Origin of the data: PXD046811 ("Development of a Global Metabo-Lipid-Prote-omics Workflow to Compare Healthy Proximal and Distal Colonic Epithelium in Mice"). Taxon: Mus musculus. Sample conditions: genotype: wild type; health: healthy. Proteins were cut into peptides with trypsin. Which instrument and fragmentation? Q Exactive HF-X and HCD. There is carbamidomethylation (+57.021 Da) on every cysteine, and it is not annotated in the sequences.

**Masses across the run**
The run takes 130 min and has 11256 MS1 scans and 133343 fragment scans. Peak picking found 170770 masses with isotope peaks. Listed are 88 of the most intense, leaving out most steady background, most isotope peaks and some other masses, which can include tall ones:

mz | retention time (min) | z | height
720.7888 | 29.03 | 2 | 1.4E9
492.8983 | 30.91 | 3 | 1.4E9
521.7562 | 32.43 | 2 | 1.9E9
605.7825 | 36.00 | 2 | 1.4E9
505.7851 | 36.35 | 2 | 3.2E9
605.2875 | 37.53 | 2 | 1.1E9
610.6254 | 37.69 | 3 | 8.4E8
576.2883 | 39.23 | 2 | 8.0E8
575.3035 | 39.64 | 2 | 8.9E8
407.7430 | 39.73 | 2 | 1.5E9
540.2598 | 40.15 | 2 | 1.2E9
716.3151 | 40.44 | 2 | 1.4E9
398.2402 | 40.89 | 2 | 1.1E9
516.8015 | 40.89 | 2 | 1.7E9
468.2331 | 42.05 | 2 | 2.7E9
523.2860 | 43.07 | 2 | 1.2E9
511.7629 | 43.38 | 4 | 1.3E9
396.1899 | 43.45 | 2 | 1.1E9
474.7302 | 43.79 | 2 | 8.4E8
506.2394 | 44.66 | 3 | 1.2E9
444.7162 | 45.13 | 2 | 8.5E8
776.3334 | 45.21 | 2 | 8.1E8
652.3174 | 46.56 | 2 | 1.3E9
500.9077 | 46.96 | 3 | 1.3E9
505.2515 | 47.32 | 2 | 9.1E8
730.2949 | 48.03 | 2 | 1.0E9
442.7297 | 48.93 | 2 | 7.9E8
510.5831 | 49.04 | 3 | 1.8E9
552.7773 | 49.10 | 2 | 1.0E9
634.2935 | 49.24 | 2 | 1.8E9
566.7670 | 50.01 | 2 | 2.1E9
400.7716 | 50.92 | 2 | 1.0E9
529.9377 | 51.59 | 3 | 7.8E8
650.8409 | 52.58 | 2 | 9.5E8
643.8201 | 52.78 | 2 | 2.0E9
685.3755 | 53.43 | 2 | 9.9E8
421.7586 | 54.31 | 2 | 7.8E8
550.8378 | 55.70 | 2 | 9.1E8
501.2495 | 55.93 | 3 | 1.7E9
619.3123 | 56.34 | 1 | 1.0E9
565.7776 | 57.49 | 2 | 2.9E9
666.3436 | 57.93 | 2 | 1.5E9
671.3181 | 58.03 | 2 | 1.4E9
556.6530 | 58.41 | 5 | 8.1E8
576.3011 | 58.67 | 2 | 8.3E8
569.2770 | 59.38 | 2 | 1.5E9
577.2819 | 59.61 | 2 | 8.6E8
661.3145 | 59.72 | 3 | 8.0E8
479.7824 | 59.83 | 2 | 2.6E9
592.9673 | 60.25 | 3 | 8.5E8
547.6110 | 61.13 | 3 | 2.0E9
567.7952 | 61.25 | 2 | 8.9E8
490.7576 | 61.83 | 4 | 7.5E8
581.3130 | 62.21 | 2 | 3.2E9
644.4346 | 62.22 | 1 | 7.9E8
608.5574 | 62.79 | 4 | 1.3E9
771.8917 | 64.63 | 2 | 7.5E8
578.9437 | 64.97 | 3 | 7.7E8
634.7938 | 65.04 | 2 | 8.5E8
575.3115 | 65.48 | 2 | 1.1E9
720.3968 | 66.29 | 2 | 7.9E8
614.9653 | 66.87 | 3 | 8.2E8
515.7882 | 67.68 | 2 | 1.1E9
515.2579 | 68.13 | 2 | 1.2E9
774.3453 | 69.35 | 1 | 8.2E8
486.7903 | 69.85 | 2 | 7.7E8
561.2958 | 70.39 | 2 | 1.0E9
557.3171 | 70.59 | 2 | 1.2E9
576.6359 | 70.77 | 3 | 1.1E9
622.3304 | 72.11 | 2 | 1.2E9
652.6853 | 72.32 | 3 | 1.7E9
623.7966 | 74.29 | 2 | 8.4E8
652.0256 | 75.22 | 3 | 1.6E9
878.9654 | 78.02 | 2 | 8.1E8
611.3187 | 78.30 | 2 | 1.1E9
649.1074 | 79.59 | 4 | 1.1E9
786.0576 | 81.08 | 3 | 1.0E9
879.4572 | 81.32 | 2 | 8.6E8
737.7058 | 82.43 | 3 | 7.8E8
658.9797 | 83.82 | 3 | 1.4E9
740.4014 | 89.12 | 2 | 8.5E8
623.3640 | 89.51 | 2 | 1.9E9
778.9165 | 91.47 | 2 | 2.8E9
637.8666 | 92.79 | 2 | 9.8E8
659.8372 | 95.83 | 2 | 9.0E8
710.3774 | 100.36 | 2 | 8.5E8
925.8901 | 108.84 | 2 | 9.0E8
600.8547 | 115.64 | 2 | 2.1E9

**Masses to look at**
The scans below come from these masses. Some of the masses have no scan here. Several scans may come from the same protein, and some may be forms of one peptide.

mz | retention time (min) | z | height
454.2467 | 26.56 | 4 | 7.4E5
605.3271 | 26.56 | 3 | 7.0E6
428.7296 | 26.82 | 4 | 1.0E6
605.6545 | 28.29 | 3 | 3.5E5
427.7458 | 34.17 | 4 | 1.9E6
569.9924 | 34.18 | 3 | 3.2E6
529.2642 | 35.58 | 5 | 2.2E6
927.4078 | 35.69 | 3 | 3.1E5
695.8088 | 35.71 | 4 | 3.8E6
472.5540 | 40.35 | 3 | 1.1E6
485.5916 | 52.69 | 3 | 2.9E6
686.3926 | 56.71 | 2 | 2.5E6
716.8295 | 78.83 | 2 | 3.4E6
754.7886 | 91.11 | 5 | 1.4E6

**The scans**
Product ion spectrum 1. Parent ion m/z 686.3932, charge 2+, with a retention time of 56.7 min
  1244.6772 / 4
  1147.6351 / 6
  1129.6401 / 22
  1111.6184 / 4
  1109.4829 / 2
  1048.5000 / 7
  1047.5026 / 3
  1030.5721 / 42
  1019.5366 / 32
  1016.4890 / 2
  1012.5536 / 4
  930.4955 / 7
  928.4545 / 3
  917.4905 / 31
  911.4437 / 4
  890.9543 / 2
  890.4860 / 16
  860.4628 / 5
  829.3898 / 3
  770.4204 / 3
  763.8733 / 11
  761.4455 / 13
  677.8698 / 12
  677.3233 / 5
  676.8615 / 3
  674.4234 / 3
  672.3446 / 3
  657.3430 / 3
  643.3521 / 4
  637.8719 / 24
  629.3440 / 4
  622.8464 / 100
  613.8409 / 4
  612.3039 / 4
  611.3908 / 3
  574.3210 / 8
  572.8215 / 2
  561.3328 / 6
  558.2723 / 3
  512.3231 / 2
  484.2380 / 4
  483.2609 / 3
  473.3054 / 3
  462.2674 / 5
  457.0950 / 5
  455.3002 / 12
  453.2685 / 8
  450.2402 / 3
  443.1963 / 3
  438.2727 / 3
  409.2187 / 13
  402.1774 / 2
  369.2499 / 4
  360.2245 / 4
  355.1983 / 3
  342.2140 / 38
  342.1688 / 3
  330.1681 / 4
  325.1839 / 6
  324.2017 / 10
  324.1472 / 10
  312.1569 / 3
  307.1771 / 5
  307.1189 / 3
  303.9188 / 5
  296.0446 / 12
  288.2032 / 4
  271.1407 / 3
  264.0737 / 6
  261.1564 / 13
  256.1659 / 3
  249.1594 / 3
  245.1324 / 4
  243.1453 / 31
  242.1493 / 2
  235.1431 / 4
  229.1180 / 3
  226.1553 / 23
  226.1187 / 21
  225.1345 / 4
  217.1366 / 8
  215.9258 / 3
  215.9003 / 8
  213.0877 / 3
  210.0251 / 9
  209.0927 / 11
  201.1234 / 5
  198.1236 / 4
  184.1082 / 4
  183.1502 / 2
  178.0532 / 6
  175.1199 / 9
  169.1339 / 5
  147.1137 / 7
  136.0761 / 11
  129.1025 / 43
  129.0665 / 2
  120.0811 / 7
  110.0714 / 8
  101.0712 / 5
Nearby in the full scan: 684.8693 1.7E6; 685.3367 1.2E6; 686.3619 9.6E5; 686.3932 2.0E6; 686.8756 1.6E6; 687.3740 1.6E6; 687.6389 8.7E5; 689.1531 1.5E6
Putative peptide: NKVIGVCQLVNK (confident, 99%)
Source protein: cGMP-specific 3',5'-cyclic phosphodiesterase (Pde5a, Q8CG03)
Identified fragments:
imm(Q) 101.0712
y1-H2O 129.1025
y1 147.1137
b2-H2O 225.1345
b2-NH3 226.1187
b2 243.1453
y2 261.1564
b3-H2O 324.2017
b3-NH3 325.1839
b3 342.2140
y3 360.2245
internal VIGV 369.2499
b4-NH3 438.2727
b8++ 450.2402
b4 455.3002
y4 473.3054
b5 512.3231
b6 611.3908
precursor-NH3++ 677.8698
y7 860.4628
y8 917.4905
b9 1012.5536
y9 1030.5721
b10 1111.6184
y10 1129.6401

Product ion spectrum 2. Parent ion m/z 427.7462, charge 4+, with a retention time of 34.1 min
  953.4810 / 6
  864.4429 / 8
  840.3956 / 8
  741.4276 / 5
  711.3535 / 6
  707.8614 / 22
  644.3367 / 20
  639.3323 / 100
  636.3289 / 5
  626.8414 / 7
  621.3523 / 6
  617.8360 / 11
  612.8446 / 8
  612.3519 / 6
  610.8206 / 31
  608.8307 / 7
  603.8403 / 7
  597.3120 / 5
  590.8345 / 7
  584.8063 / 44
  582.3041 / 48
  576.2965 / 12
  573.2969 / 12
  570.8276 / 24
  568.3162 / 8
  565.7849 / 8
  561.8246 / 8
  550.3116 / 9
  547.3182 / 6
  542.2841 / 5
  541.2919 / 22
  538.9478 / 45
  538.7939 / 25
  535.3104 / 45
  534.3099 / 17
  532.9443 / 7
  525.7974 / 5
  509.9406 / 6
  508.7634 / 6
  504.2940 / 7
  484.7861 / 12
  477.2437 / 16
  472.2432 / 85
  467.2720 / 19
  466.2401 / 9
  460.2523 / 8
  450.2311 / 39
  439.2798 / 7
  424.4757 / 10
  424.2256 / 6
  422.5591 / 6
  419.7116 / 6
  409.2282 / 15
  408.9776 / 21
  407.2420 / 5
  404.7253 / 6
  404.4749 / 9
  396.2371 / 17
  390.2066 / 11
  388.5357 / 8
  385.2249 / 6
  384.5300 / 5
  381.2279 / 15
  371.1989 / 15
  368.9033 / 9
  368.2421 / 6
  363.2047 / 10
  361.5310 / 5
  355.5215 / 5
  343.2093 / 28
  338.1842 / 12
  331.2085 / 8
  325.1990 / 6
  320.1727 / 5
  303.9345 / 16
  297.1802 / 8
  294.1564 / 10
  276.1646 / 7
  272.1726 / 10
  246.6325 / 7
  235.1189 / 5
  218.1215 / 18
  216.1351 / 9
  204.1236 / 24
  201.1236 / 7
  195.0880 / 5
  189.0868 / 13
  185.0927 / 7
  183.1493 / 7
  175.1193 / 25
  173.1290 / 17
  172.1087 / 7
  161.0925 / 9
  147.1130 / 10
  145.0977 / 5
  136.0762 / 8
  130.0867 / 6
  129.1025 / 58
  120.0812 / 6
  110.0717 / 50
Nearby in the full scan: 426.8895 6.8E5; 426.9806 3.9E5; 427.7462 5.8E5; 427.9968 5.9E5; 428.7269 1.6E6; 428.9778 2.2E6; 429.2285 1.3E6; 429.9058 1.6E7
Putative peptide: RPAAATATARPSTLPAR (confident, 99%)
Source protein: Microtubule-associated protein 4 (Map4, P27546)
Identified fragments:
y3++ 172.1087
y1 175.1193
b3 325.1990
y3 343.2093
a4 368.2421
b4 396.2371
a5 439.2798
b5 467.2720
y9++ 484.7861
y10++ 535.3104
b6-H2O 550.3116
y11-H2O++ 561.8246
b6 568.3162
y11++ 570.8276
y12-H2O++ 612.3519
y12-NH3++ 612.8446
b13-H2O++ 617.8360
y12++ 621.3523
b13++ 626.8414
y7 741.4276

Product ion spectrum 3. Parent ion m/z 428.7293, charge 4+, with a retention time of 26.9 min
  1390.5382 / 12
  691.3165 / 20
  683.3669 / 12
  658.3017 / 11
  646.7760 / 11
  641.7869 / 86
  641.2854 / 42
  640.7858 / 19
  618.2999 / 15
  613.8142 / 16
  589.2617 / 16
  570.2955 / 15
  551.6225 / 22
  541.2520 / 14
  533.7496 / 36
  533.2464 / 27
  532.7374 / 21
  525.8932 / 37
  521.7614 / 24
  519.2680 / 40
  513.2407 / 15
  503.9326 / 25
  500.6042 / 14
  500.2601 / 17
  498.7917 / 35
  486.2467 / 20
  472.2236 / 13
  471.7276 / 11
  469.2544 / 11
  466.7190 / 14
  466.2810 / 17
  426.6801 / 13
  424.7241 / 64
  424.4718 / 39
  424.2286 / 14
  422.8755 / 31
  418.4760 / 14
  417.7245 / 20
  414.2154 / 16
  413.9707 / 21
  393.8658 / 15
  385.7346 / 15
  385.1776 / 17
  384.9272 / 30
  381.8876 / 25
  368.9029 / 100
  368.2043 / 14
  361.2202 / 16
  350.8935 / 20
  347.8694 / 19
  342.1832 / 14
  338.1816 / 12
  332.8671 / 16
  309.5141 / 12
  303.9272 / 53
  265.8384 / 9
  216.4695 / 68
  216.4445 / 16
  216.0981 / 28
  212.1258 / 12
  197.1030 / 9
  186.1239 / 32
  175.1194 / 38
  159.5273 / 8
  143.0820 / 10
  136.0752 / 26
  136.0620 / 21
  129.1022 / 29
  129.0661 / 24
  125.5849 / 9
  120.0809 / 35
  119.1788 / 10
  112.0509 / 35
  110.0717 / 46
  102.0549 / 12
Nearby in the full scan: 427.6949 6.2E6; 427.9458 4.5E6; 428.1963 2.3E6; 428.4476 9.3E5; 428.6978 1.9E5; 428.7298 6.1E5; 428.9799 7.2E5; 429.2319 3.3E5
Putative peptide: RGPGTSDRDRPGVSVR (confident, 99%)
Source protein: Centrosomal protein of 170 kDa protein B (Cep170b, Q80U49)
Identified fragments:
y1 175.1194
b2-NH3 197.1030
y9+++ 347.8694
y3 361.2202
b4 368.2043
y7++ 385.7346
b8++ 414.2154
precursor-H2O++++ 424.2286
precursor-NH3++++ 424.4718
precursor-NH3++++ isotope 424.7241
b5 469.2544
b9++ 471.7276
y14+++ 500.2601
y15+++ 519.2680
b10-NH3++ 541.2520
y10-NH3++ 570.2955
y11-NH3++ 613.8142
b12-NH3++ 618.2999

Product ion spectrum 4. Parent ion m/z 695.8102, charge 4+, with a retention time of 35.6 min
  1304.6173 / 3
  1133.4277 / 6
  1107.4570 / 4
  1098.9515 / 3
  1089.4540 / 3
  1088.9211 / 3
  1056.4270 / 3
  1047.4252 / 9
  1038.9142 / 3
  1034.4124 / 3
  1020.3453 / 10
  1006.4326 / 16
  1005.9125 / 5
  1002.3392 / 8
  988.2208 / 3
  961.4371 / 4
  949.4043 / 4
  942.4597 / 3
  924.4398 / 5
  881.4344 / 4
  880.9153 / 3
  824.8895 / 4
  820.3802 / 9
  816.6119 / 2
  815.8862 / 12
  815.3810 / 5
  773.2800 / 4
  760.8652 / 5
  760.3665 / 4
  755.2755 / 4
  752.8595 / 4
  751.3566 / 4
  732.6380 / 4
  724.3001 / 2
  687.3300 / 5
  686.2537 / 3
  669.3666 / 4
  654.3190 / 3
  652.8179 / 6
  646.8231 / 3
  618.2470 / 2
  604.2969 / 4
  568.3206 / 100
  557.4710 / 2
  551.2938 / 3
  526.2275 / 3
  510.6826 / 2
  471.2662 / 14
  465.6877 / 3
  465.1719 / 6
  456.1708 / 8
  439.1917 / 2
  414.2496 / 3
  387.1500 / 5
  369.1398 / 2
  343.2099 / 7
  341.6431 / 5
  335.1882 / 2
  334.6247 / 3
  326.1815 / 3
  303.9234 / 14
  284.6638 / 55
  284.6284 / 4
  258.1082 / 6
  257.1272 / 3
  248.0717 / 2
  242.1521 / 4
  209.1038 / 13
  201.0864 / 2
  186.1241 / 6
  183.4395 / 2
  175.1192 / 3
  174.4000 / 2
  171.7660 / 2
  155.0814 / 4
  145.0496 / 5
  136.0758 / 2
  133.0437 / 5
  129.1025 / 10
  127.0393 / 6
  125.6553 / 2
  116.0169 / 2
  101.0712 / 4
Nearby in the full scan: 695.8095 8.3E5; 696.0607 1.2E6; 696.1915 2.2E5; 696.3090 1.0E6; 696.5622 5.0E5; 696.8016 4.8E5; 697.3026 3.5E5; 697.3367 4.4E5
Putative peptide: AHTESCSCSLQQSPHADNTTPGAPAR (confident, 99%)
Source protein: cGMP-specific 3',5'-cyclic phosphodiesterase (Pde5a, Q8CG03)
Identified fragments:
imm(Q) 101.0712
imm(C(cam)) 133.0437
internal PG 155.0814
y1 175.1192
b2 209.1038
internal LQ 242.1521
internal SC 248.0717
y6++ 284.6638
y3-NH3 326.1815
b6-H2O++ 334.6247
y7++ 335.1882
y3 343.2099
b7++ 387.1500
y4 414.2496
b4 439.1917
y5 471.2662
b9++ 510.6826
b5 526.2275
y6-NH3 551.2938
y6 568.3206
y12++ 604.2969
y13++ 652.8179
y7 669.3666
b6 686.2537
y14-H2O++ 687.3300
y15-H2O++ 751.3566
b7-H2O 755.2755
y15++ 760.3665
y15++ isotope 760.8652
b7 773.2800
y16-H2O++ 815.3810
y16-NH3++ 815.8862
y18++ 924.4398
b9-H2O 1002.3392
b18++ 1005.9125
b9 1020.3453
b19-H2O++ 1047.4252
b19++ 1056.4270
b10 1133.4277
y13 1304.6173

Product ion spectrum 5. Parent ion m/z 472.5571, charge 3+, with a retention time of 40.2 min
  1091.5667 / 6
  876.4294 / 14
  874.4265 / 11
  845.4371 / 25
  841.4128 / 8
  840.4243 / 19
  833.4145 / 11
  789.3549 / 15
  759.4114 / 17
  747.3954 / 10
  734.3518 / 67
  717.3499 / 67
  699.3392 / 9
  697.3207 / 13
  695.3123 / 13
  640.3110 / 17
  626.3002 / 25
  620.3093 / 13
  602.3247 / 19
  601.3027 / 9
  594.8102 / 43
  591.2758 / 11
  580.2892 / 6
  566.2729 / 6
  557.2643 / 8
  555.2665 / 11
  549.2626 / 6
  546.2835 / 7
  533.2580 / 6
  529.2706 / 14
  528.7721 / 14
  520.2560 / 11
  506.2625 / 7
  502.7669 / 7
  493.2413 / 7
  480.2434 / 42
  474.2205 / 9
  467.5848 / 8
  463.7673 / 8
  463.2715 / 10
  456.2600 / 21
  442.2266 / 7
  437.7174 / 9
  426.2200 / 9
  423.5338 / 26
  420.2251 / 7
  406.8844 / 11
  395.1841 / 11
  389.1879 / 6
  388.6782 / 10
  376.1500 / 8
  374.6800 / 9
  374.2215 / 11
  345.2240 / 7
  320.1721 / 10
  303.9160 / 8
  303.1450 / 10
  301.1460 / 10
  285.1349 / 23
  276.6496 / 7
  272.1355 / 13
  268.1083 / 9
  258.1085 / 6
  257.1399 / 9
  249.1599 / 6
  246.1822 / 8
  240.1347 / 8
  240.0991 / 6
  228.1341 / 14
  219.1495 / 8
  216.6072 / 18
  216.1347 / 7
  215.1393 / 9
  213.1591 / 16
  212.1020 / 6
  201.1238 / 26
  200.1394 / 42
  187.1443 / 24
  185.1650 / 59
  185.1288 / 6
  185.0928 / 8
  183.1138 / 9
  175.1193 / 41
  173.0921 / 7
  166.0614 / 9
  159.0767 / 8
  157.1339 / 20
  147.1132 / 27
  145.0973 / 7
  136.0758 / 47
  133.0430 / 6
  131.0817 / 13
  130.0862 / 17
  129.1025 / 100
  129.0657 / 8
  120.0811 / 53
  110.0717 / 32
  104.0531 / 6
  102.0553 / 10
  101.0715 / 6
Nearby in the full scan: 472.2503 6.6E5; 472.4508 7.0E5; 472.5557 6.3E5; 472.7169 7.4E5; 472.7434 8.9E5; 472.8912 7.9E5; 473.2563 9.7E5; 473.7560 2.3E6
Putative peptide: FHEQPHFMNTK (confident, 99%)
Source protein: Phospholipid-transporting ATPase IC (Atp8b1, Q148W0)
Identified fragments:
imm(Q) 101.0715
imm(E) 102.0553
imm(M) 104.0531
imm(H) 110.0717
imm(F) 120.0811
y1-H2O 129.1025
y1-NH3 130.0862
y1 147.1132
y3-NH3++ 173.0921
a2 257.1399
b2 285.1349
b6++ 388.6782
y6++ 389.1879
y10+++ 423.5338
y7++ 437.7174
y4 493.2413
y9-H2O++ 557.2643
y9++ 566.2729
y5 640.3110
y7 874.4265

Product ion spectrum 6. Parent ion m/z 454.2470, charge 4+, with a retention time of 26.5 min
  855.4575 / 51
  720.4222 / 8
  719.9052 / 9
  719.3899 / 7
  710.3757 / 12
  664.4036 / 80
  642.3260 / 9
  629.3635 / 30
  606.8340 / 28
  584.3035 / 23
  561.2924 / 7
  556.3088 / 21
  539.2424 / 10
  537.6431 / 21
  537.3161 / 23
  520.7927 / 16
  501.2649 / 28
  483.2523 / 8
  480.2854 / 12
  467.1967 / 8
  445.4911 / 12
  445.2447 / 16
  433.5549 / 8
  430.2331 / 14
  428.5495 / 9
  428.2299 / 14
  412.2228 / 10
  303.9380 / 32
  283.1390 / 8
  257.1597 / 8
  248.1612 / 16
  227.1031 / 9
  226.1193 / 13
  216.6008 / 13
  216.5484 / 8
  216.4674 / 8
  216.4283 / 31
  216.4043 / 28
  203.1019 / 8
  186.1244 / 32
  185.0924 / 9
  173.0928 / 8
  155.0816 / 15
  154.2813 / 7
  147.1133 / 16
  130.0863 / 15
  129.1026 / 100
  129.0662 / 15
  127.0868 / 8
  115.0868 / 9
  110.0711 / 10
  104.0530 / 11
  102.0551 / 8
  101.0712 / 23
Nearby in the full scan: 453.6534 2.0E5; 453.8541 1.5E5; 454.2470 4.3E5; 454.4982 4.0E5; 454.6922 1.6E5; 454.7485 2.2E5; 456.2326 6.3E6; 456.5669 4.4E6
Putative peptide: KTEAATTAGKPEPNAVTK (confident, 99%)
Source protein: Microtubule-associated protein 4 (Map4, P27546)
Identified fragments:
imm(E) 102.0551
y1-H2O 129.1026
y1-NH3 130.0863
y1 147.1133
y2 248.1612
internal AGK 257.1597
internal PNA 283.1390
b4-H2O 412.2228
y8++ 428.2299
b4 430.2331
b5-H2O 483.2523
b5 501.2649
y10++ 520.7927
y11++ 556.3088
b6-H2O 584.3035
y12++ 606.8340
y6 629.3635
y15-H2O++ 719.3899
y8 855.4575

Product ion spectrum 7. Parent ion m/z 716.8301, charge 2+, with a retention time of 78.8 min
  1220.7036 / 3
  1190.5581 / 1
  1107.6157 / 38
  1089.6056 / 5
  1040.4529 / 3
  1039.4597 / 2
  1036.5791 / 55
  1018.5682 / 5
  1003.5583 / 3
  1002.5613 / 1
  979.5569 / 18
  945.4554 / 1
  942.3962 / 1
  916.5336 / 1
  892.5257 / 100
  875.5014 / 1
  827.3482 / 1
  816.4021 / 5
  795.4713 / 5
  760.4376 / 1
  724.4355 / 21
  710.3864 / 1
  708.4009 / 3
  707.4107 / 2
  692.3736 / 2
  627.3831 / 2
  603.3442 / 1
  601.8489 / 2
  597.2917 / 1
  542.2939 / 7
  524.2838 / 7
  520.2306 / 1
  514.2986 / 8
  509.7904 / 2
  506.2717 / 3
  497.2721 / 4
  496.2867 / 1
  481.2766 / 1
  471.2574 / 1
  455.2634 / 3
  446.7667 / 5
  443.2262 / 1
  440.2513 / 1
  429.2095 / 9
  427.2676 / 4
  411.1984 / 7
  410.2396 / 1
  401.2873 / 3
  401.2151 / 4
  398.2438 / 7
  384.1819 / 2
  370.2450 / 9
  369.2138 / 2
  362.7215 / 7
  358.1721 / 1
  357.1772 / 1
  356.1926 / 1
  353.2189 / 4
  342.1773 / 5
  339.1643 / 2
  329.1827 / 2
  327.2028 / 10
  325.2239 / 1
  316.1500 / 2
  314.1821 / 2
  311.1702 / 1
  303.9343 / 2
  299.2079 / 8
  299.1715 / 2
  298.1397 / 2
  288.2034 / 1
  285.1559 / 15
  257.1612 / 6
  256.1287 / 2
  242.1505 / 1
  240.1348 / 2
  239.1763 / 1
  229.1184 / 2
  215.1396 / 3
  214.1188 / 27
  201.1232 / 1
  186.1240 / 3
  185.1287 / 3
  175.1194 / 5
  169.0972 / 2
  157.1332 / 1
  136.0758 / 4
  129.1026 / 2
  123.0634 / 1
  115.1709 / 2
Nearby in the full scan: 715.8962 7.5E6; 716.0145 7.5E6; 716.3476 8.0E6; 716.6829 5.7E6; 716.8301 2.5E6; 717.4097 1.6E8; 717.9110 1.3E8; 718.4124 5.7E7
Putative peptide: ELNMEPADLMNR (fairly confident, 90%)
Source protein: cGMP-specific 3',5'-cyclic phosphodiesterase (Pde5a, Q8CG03)
Identified fragments:
y1 175.1194
a2 215.1396
a3 329.1827
b3-H2O 339.1643
b3 357.1772
y7 816.4021
y8 945.4554
Looks chimeric with: GGVIAGSPAPPELIR [z=2] - b3 214.1188, y2 288.2034, b4 327.2028, y3 401.2873, b6 455.2634, b7 542.2939, y5 627.3831, b9 710.3864, y6 724.4355, y7 795.4713, y8 892.5257, y9 979.5569, y10 1036.5791, y11 1107.6157, y12 1220.7036

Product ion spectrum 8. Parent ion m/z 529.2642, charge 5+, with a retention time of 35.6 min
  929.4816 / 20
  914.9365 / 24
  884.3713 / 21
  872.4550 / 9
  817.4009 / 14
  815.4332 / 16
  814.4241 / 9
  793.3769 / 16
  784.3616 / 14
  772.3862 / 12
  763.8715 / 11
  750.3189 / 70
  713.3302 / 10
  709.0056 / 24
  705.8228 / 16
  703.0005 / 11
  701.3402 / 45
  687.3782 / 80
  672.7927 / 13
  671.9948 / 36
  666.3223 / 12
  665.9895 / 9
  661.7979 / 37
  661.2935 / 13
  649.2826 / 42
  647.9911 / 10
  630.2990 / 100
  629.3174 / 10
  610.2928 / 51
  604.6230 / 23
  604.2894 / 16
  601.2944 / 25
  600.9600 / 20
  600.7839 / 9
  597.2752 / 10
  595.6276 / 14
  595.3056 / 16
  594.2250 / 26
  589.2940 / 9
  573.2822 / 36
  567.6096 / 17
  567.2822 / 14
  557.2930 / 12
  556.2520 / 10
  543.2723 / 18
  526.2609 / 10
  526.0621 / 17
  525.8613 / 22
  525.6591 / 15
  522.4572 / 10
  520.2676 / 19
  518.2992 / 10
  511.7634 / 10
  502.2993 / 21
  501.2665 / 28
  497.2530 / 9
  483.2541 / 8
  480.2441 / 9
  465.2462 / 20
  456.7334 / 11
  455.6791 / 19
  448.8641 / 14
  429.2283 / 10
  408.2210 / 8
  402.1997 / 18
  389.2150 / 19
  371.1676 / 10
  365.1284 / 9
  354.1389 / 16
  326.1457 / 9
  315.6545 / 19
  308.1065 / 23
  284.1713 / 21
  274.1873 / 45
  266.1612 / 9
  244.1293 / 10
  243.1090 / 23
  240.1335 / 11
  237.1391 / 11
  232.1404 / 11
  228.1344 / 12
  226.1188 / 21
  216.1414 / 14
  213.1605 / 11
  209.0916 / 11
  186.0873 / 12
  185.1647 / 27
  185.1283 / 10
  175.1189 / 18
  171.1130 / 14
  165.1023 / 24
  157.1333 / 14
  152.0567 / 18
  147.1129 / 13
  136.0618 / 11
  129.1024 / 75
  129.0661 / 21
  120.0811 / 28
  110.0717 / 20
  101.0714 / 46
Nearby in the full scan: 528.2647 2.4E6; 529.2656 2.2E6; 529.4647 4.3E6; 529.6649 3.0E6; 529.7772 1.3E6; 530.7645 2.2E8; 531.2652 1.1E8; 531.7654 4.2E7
Putative peptide: DKGTVQTEEKPREDSQLASMQHK (confident, 99%)
Source protein: Microtubule-associated protein 4 (Map4, P27546)
Identified fragments:
imm(Q) 101.0714
imm(H) 110.0717
y1-H2O 129.1024
y1 147.1129
b2-H2O 226.1188
b2 244.1293
y2-H2O 266.1612
y2 284.1713
y5++ 315.6545
b4 402.1997
b5-H2O 483.2541
b5 501.2665
precursor-H2O^5 525.6591
precursor-NH3^5 525.8613
precursor-NH3^5 isotope 526.0621
precursor-NH3^5 2nd isotope 526.2609
y4 543.2723
b15+++ 567.6096
b16+++ 610.2928
b6 629.3174
y5 630.2990
b17+++ 647.9911
y17+++ 671.9948
y6 701.3402
y13++ 763.8715
y7 814.4241
b16++ 914.9365
Looks chimeric with: GAGGQGQLDVR [z=2] - b2 129.0661, y1 175.1189, b3 186.0873, b4 243.1090, y2 274.1873, b5 371.1676, y3 389.2150, y4 502.2993, y6 687.3782, b9 784.3616, y7 815.4332, y8 872.4550, y9 929.4816

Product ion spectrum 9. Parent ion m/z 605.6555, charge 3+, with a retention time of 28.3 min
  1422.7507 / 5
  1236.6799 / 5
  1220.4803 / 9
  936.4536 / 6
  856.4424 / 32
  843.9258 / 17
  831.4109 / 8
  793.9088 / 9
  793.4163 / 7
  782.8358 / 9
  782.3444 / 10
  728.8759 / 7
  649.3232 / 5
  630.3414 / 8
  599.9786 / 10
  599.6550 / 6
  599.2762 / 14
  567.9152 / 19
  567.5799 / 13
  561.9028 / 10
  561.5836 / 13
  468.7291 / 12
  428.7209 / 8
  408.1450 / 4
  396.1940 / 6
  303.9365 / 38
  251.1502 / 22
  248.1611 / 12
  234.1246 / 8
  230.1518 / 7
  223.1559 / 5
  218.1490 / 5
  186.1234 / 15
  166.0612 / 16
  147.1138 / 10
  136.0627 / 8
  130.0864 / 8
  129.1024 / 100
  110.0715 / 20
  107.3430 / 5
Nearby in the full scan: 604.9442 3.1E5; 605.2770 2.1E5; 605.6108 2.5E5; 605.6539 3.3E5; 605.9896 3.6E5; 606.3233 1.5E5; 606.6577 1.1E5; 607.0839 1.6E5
Relative to scan 6, the neutral mass is about 0.99 Da heavier. Recurring here: that scan's y1 and y2. Shifted by that mass, divided by the ion's charge: scan 6's y6 to 630.3414, y8 to 856.4424, y8++ to 428.7209.
Putative peptide: KTEAATTAGKPEPN[Deamidated]AVTK (fairly confident, 85%)
Source protein: Microtubule-associated protein 4 (Map4, P27546)
Identified fragments:
y1-H2O 129.1024
y1-NH3 130.0864
y1 147.1138
b2 230.1518
y2 248.1611
y8++ 428.7209
precursor-H2O+++ 599.6550
precursor-NH3+++ 599.9786
y6 630.3414
y13-NH3++ 649.3232
y15++ 728.8759
y16++ 793.4163
b9 831.4109
y17++ 843.9258
y8 856.4424

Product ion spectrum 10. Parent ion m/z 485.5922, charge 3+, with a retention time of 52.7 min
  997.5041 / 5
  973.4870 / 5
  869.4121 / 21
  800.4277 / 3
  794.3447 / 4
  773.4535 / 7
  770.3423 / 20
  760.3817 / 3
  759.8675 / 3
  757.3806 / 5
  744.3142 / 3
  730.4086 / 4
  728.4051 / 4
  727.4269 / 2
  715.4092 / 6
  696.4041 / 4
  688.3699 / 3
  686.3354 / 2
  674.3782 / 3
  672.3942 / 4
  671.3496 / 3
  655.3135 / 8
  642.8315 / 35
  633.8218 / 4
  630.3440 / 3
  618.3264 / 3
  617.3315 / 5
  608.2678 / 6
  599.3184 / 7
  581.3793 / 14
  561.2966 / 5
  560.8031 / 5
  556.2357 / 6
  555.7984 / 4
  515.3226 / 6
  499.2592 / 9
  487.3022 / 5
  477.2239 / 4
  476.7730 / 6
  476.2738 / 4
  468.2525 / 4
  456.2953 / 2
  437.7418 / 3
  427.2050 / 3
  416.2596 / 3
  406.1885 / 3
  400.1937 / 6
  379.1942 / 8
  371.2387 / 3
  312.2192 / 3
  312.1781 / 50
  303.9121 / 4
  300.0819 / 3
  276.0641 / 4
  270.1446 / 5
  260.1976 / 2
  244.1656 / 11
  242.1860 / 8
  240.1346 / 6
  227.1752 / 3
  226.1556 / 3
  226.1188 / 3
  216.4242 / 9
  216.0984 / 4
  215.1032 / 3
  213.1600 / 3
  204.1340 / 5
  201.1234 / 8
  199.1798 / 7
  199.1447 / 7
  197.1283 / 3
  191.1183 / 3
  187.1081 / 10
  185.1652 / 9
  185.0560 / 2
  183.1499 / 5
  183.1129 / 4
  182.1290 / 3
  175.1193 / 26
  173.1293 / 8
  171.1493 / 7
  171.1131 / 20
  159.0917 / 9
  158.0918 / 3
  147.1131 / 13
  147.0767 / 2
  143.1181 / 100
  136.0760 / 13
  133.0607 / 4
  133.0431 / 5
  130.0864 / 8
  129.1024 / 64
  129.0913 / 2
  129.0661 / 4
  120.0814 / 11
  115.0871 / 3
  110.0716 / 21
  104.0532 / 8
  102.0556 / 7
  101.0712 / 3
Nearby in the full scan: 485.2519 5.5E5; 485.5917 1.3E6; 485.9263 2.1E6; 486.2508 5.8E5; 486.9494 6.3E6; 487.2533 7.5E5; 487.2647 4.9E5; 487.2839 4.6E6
Putative peptide: GISSLKVDVEDHR (confident, 99%)
Source protein: C-type lectin domain family 10 member A (Clec10a, P49300)
Identified fragments:
imm(E) 102.0556
imm(H) 110.0716
a2 143.1181
y1-NH3 158.0918
b2 171.1131
internal IS-CO 173.1293
y1 175.1193
internal IS-H2O 183.1129
internal VD-CO 187.1081
internal IS 201.1234
internal VD 215.1032
b3-H2O 240.1346
internal LK 242.1860
y2 312.1781
y3 427.2050
y8++ 499.2592
y9++ 555.7984
y10++ 599.3184
y11-H2O++ 633.8218
y11++ 642.8315
y5 655.3135
y6 770.3423
y7 869.4121
y8 997.5041

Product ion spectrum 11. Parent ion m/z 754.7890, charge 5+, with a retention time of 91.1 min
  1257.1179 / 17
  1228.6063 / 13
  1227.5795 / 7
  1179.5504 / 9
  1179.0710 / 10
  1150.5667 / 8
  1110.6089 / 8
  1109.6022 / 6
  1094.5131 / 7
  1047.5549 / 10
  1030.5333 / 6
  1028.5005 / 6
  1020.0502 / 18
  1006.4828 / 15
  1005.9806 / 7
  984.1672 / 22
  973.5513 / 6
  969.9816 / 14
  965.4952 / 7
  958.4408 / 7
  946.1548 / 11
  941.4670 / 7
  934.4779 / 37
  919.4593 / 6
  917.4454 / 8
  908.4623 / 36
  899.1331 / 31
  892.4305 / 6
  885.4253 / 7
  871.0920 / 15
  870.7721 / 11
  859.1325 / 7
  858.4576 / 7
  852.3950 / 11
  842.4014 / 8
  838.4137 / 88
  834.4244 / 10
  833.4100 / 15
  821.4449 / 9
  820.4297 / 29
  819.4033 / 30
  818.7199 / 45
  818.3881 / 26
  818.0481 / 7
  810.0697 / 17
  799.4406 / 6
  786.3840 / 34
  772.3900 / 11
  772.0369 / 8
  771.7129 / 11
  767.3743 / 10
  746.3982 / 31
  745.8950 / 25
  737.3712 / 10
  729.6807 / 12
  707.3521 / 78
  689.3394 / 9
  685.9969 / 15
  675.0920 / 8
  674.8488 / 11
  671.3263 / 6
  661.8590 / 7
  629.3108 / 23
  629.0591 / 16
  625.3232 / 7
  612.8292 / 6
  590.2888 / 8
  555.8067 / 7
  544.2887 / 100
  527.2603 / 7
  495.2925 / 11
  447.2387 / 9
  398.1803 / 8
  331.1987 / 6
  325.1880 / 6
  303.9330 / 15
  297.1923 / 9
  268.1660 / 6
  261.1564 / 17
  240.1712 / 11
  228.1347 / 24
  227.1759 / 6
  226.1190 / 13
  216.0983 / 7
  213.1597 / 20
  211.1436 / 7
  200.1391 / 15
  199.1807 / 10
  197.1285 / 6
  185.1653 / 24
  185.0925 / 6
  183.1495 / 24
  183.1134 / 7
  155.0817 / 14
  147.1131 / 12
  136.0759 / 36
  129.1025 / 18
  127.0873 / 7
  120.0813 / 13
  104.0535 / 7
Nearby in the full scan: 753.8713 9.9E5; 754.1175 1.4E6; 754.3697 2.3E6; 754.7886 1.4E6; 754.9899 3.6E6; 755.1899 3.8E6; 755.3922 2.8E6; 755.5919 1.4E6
Putative peptide: VPLKHEYIENVGQCHNHMIGVGPILNIYPWNK (confident, 99%)
Source protein: Trimethyllysine dioxygenase, mitochondrial (Tmlhe, Q91ZE0)
Identified fragments:
imm(M) 104.0535
internal GP-CO 127.0873
y1-H2O 129.1025
imm(Y) 136.0759
y1 147.1131
internal GP 155.0817
b2 197.1285
internal IL-CO 199.1807
internal LN-CO 200.1391
b4-NH3++ 211.1436
internal IL 227.1759
internal LN 228.1347
y2 261.1564
internal GPI 268.1660
internal PWN 398.1803
y3 447.2387
y4-NH3 527.2603
y4 544.2887
b11++ 661.8590
b17+++ 685.9969
y5 707.3521
b18+++ 729.6807
b13-NH3++ 745.8950
b13-NH3++ isotope 746.3982
b19+++ 767.3743
b20+++ 786.3840
b21+++ 819.4033
y6 820.4297
b14++ 834.4244
b22+++ 838.4137
b23+++ 870.7721
b24+++ 908.4623
y7-NH3 917.4454
y7 934.4779
b25+++ 946.1548
b26+++ 984.1672
b17++ 1028.5005
y8-NH3 1030.5333
y8 1047.5549
b9 1109.6022
b9 isotope 1110.6089
b19++ 1150.5667
b20++ 1179.0710
b21++ 1228.6063
b22++ 1257.1179

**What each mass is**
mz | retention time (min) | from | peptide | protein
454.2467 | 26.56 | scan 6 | KTEAATTAGKPEPNAVTK | Map4
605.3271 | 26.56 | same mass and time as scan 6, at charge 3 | KTEAATTAGKPEPNAVTK | Map4
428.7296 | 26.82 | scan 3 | RGPGTSDRDRPGVSVR | Cep170b
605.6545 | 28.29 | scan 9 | KTEAATTAGKPEPN[Deamidated]AVTK | Map4
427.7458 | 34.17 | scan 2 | RPAAATATARPSTLPAR | Map4
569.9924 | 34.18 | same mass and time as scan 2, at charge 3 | RPAAATATARPSTLPAR | Map4
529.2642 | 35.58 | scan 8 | DKGTVQTEEKPREDSQLASMQHK | Map4
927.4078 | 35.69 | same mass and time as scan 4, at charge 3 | AHTESCSCSLQQSPHADNTTPGAPAR | Pde5a
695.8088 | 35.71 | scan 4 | AHTESCSCSLQQSPHADNTTPGAPAR | Pde5a
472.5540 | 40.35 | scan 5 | FHEQPHFMNTK | Atp8b1
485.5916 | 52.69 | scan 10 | GISSLKVDVEDHR | Clec10a
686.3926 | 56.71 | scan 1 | NKVIGVCQLVNK | Pde5a
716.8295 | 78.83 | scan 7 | ELNMEPADLMNR | Pde5a
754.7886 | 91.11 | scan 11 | VPLKHEYIENVGQCHNHMIGVGPILNIYPWNK | Tmlhe

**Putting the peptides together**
- Scans 1, 4 and 7: 3 peptides of cGMP-specific 3',5'-cyclic phosphodiesterase (Pde5a, Q8CG03). These scans cover residues 64-89, 452-463 and 786-797 of its 865 residues.
- Scans 2, 6, 8 and 9: 3 peptides of Microtubule-associated protein 4 (Map4, P27546). These scans cover residues 565-587, 726-742 and 932-949 of its 1125 residues.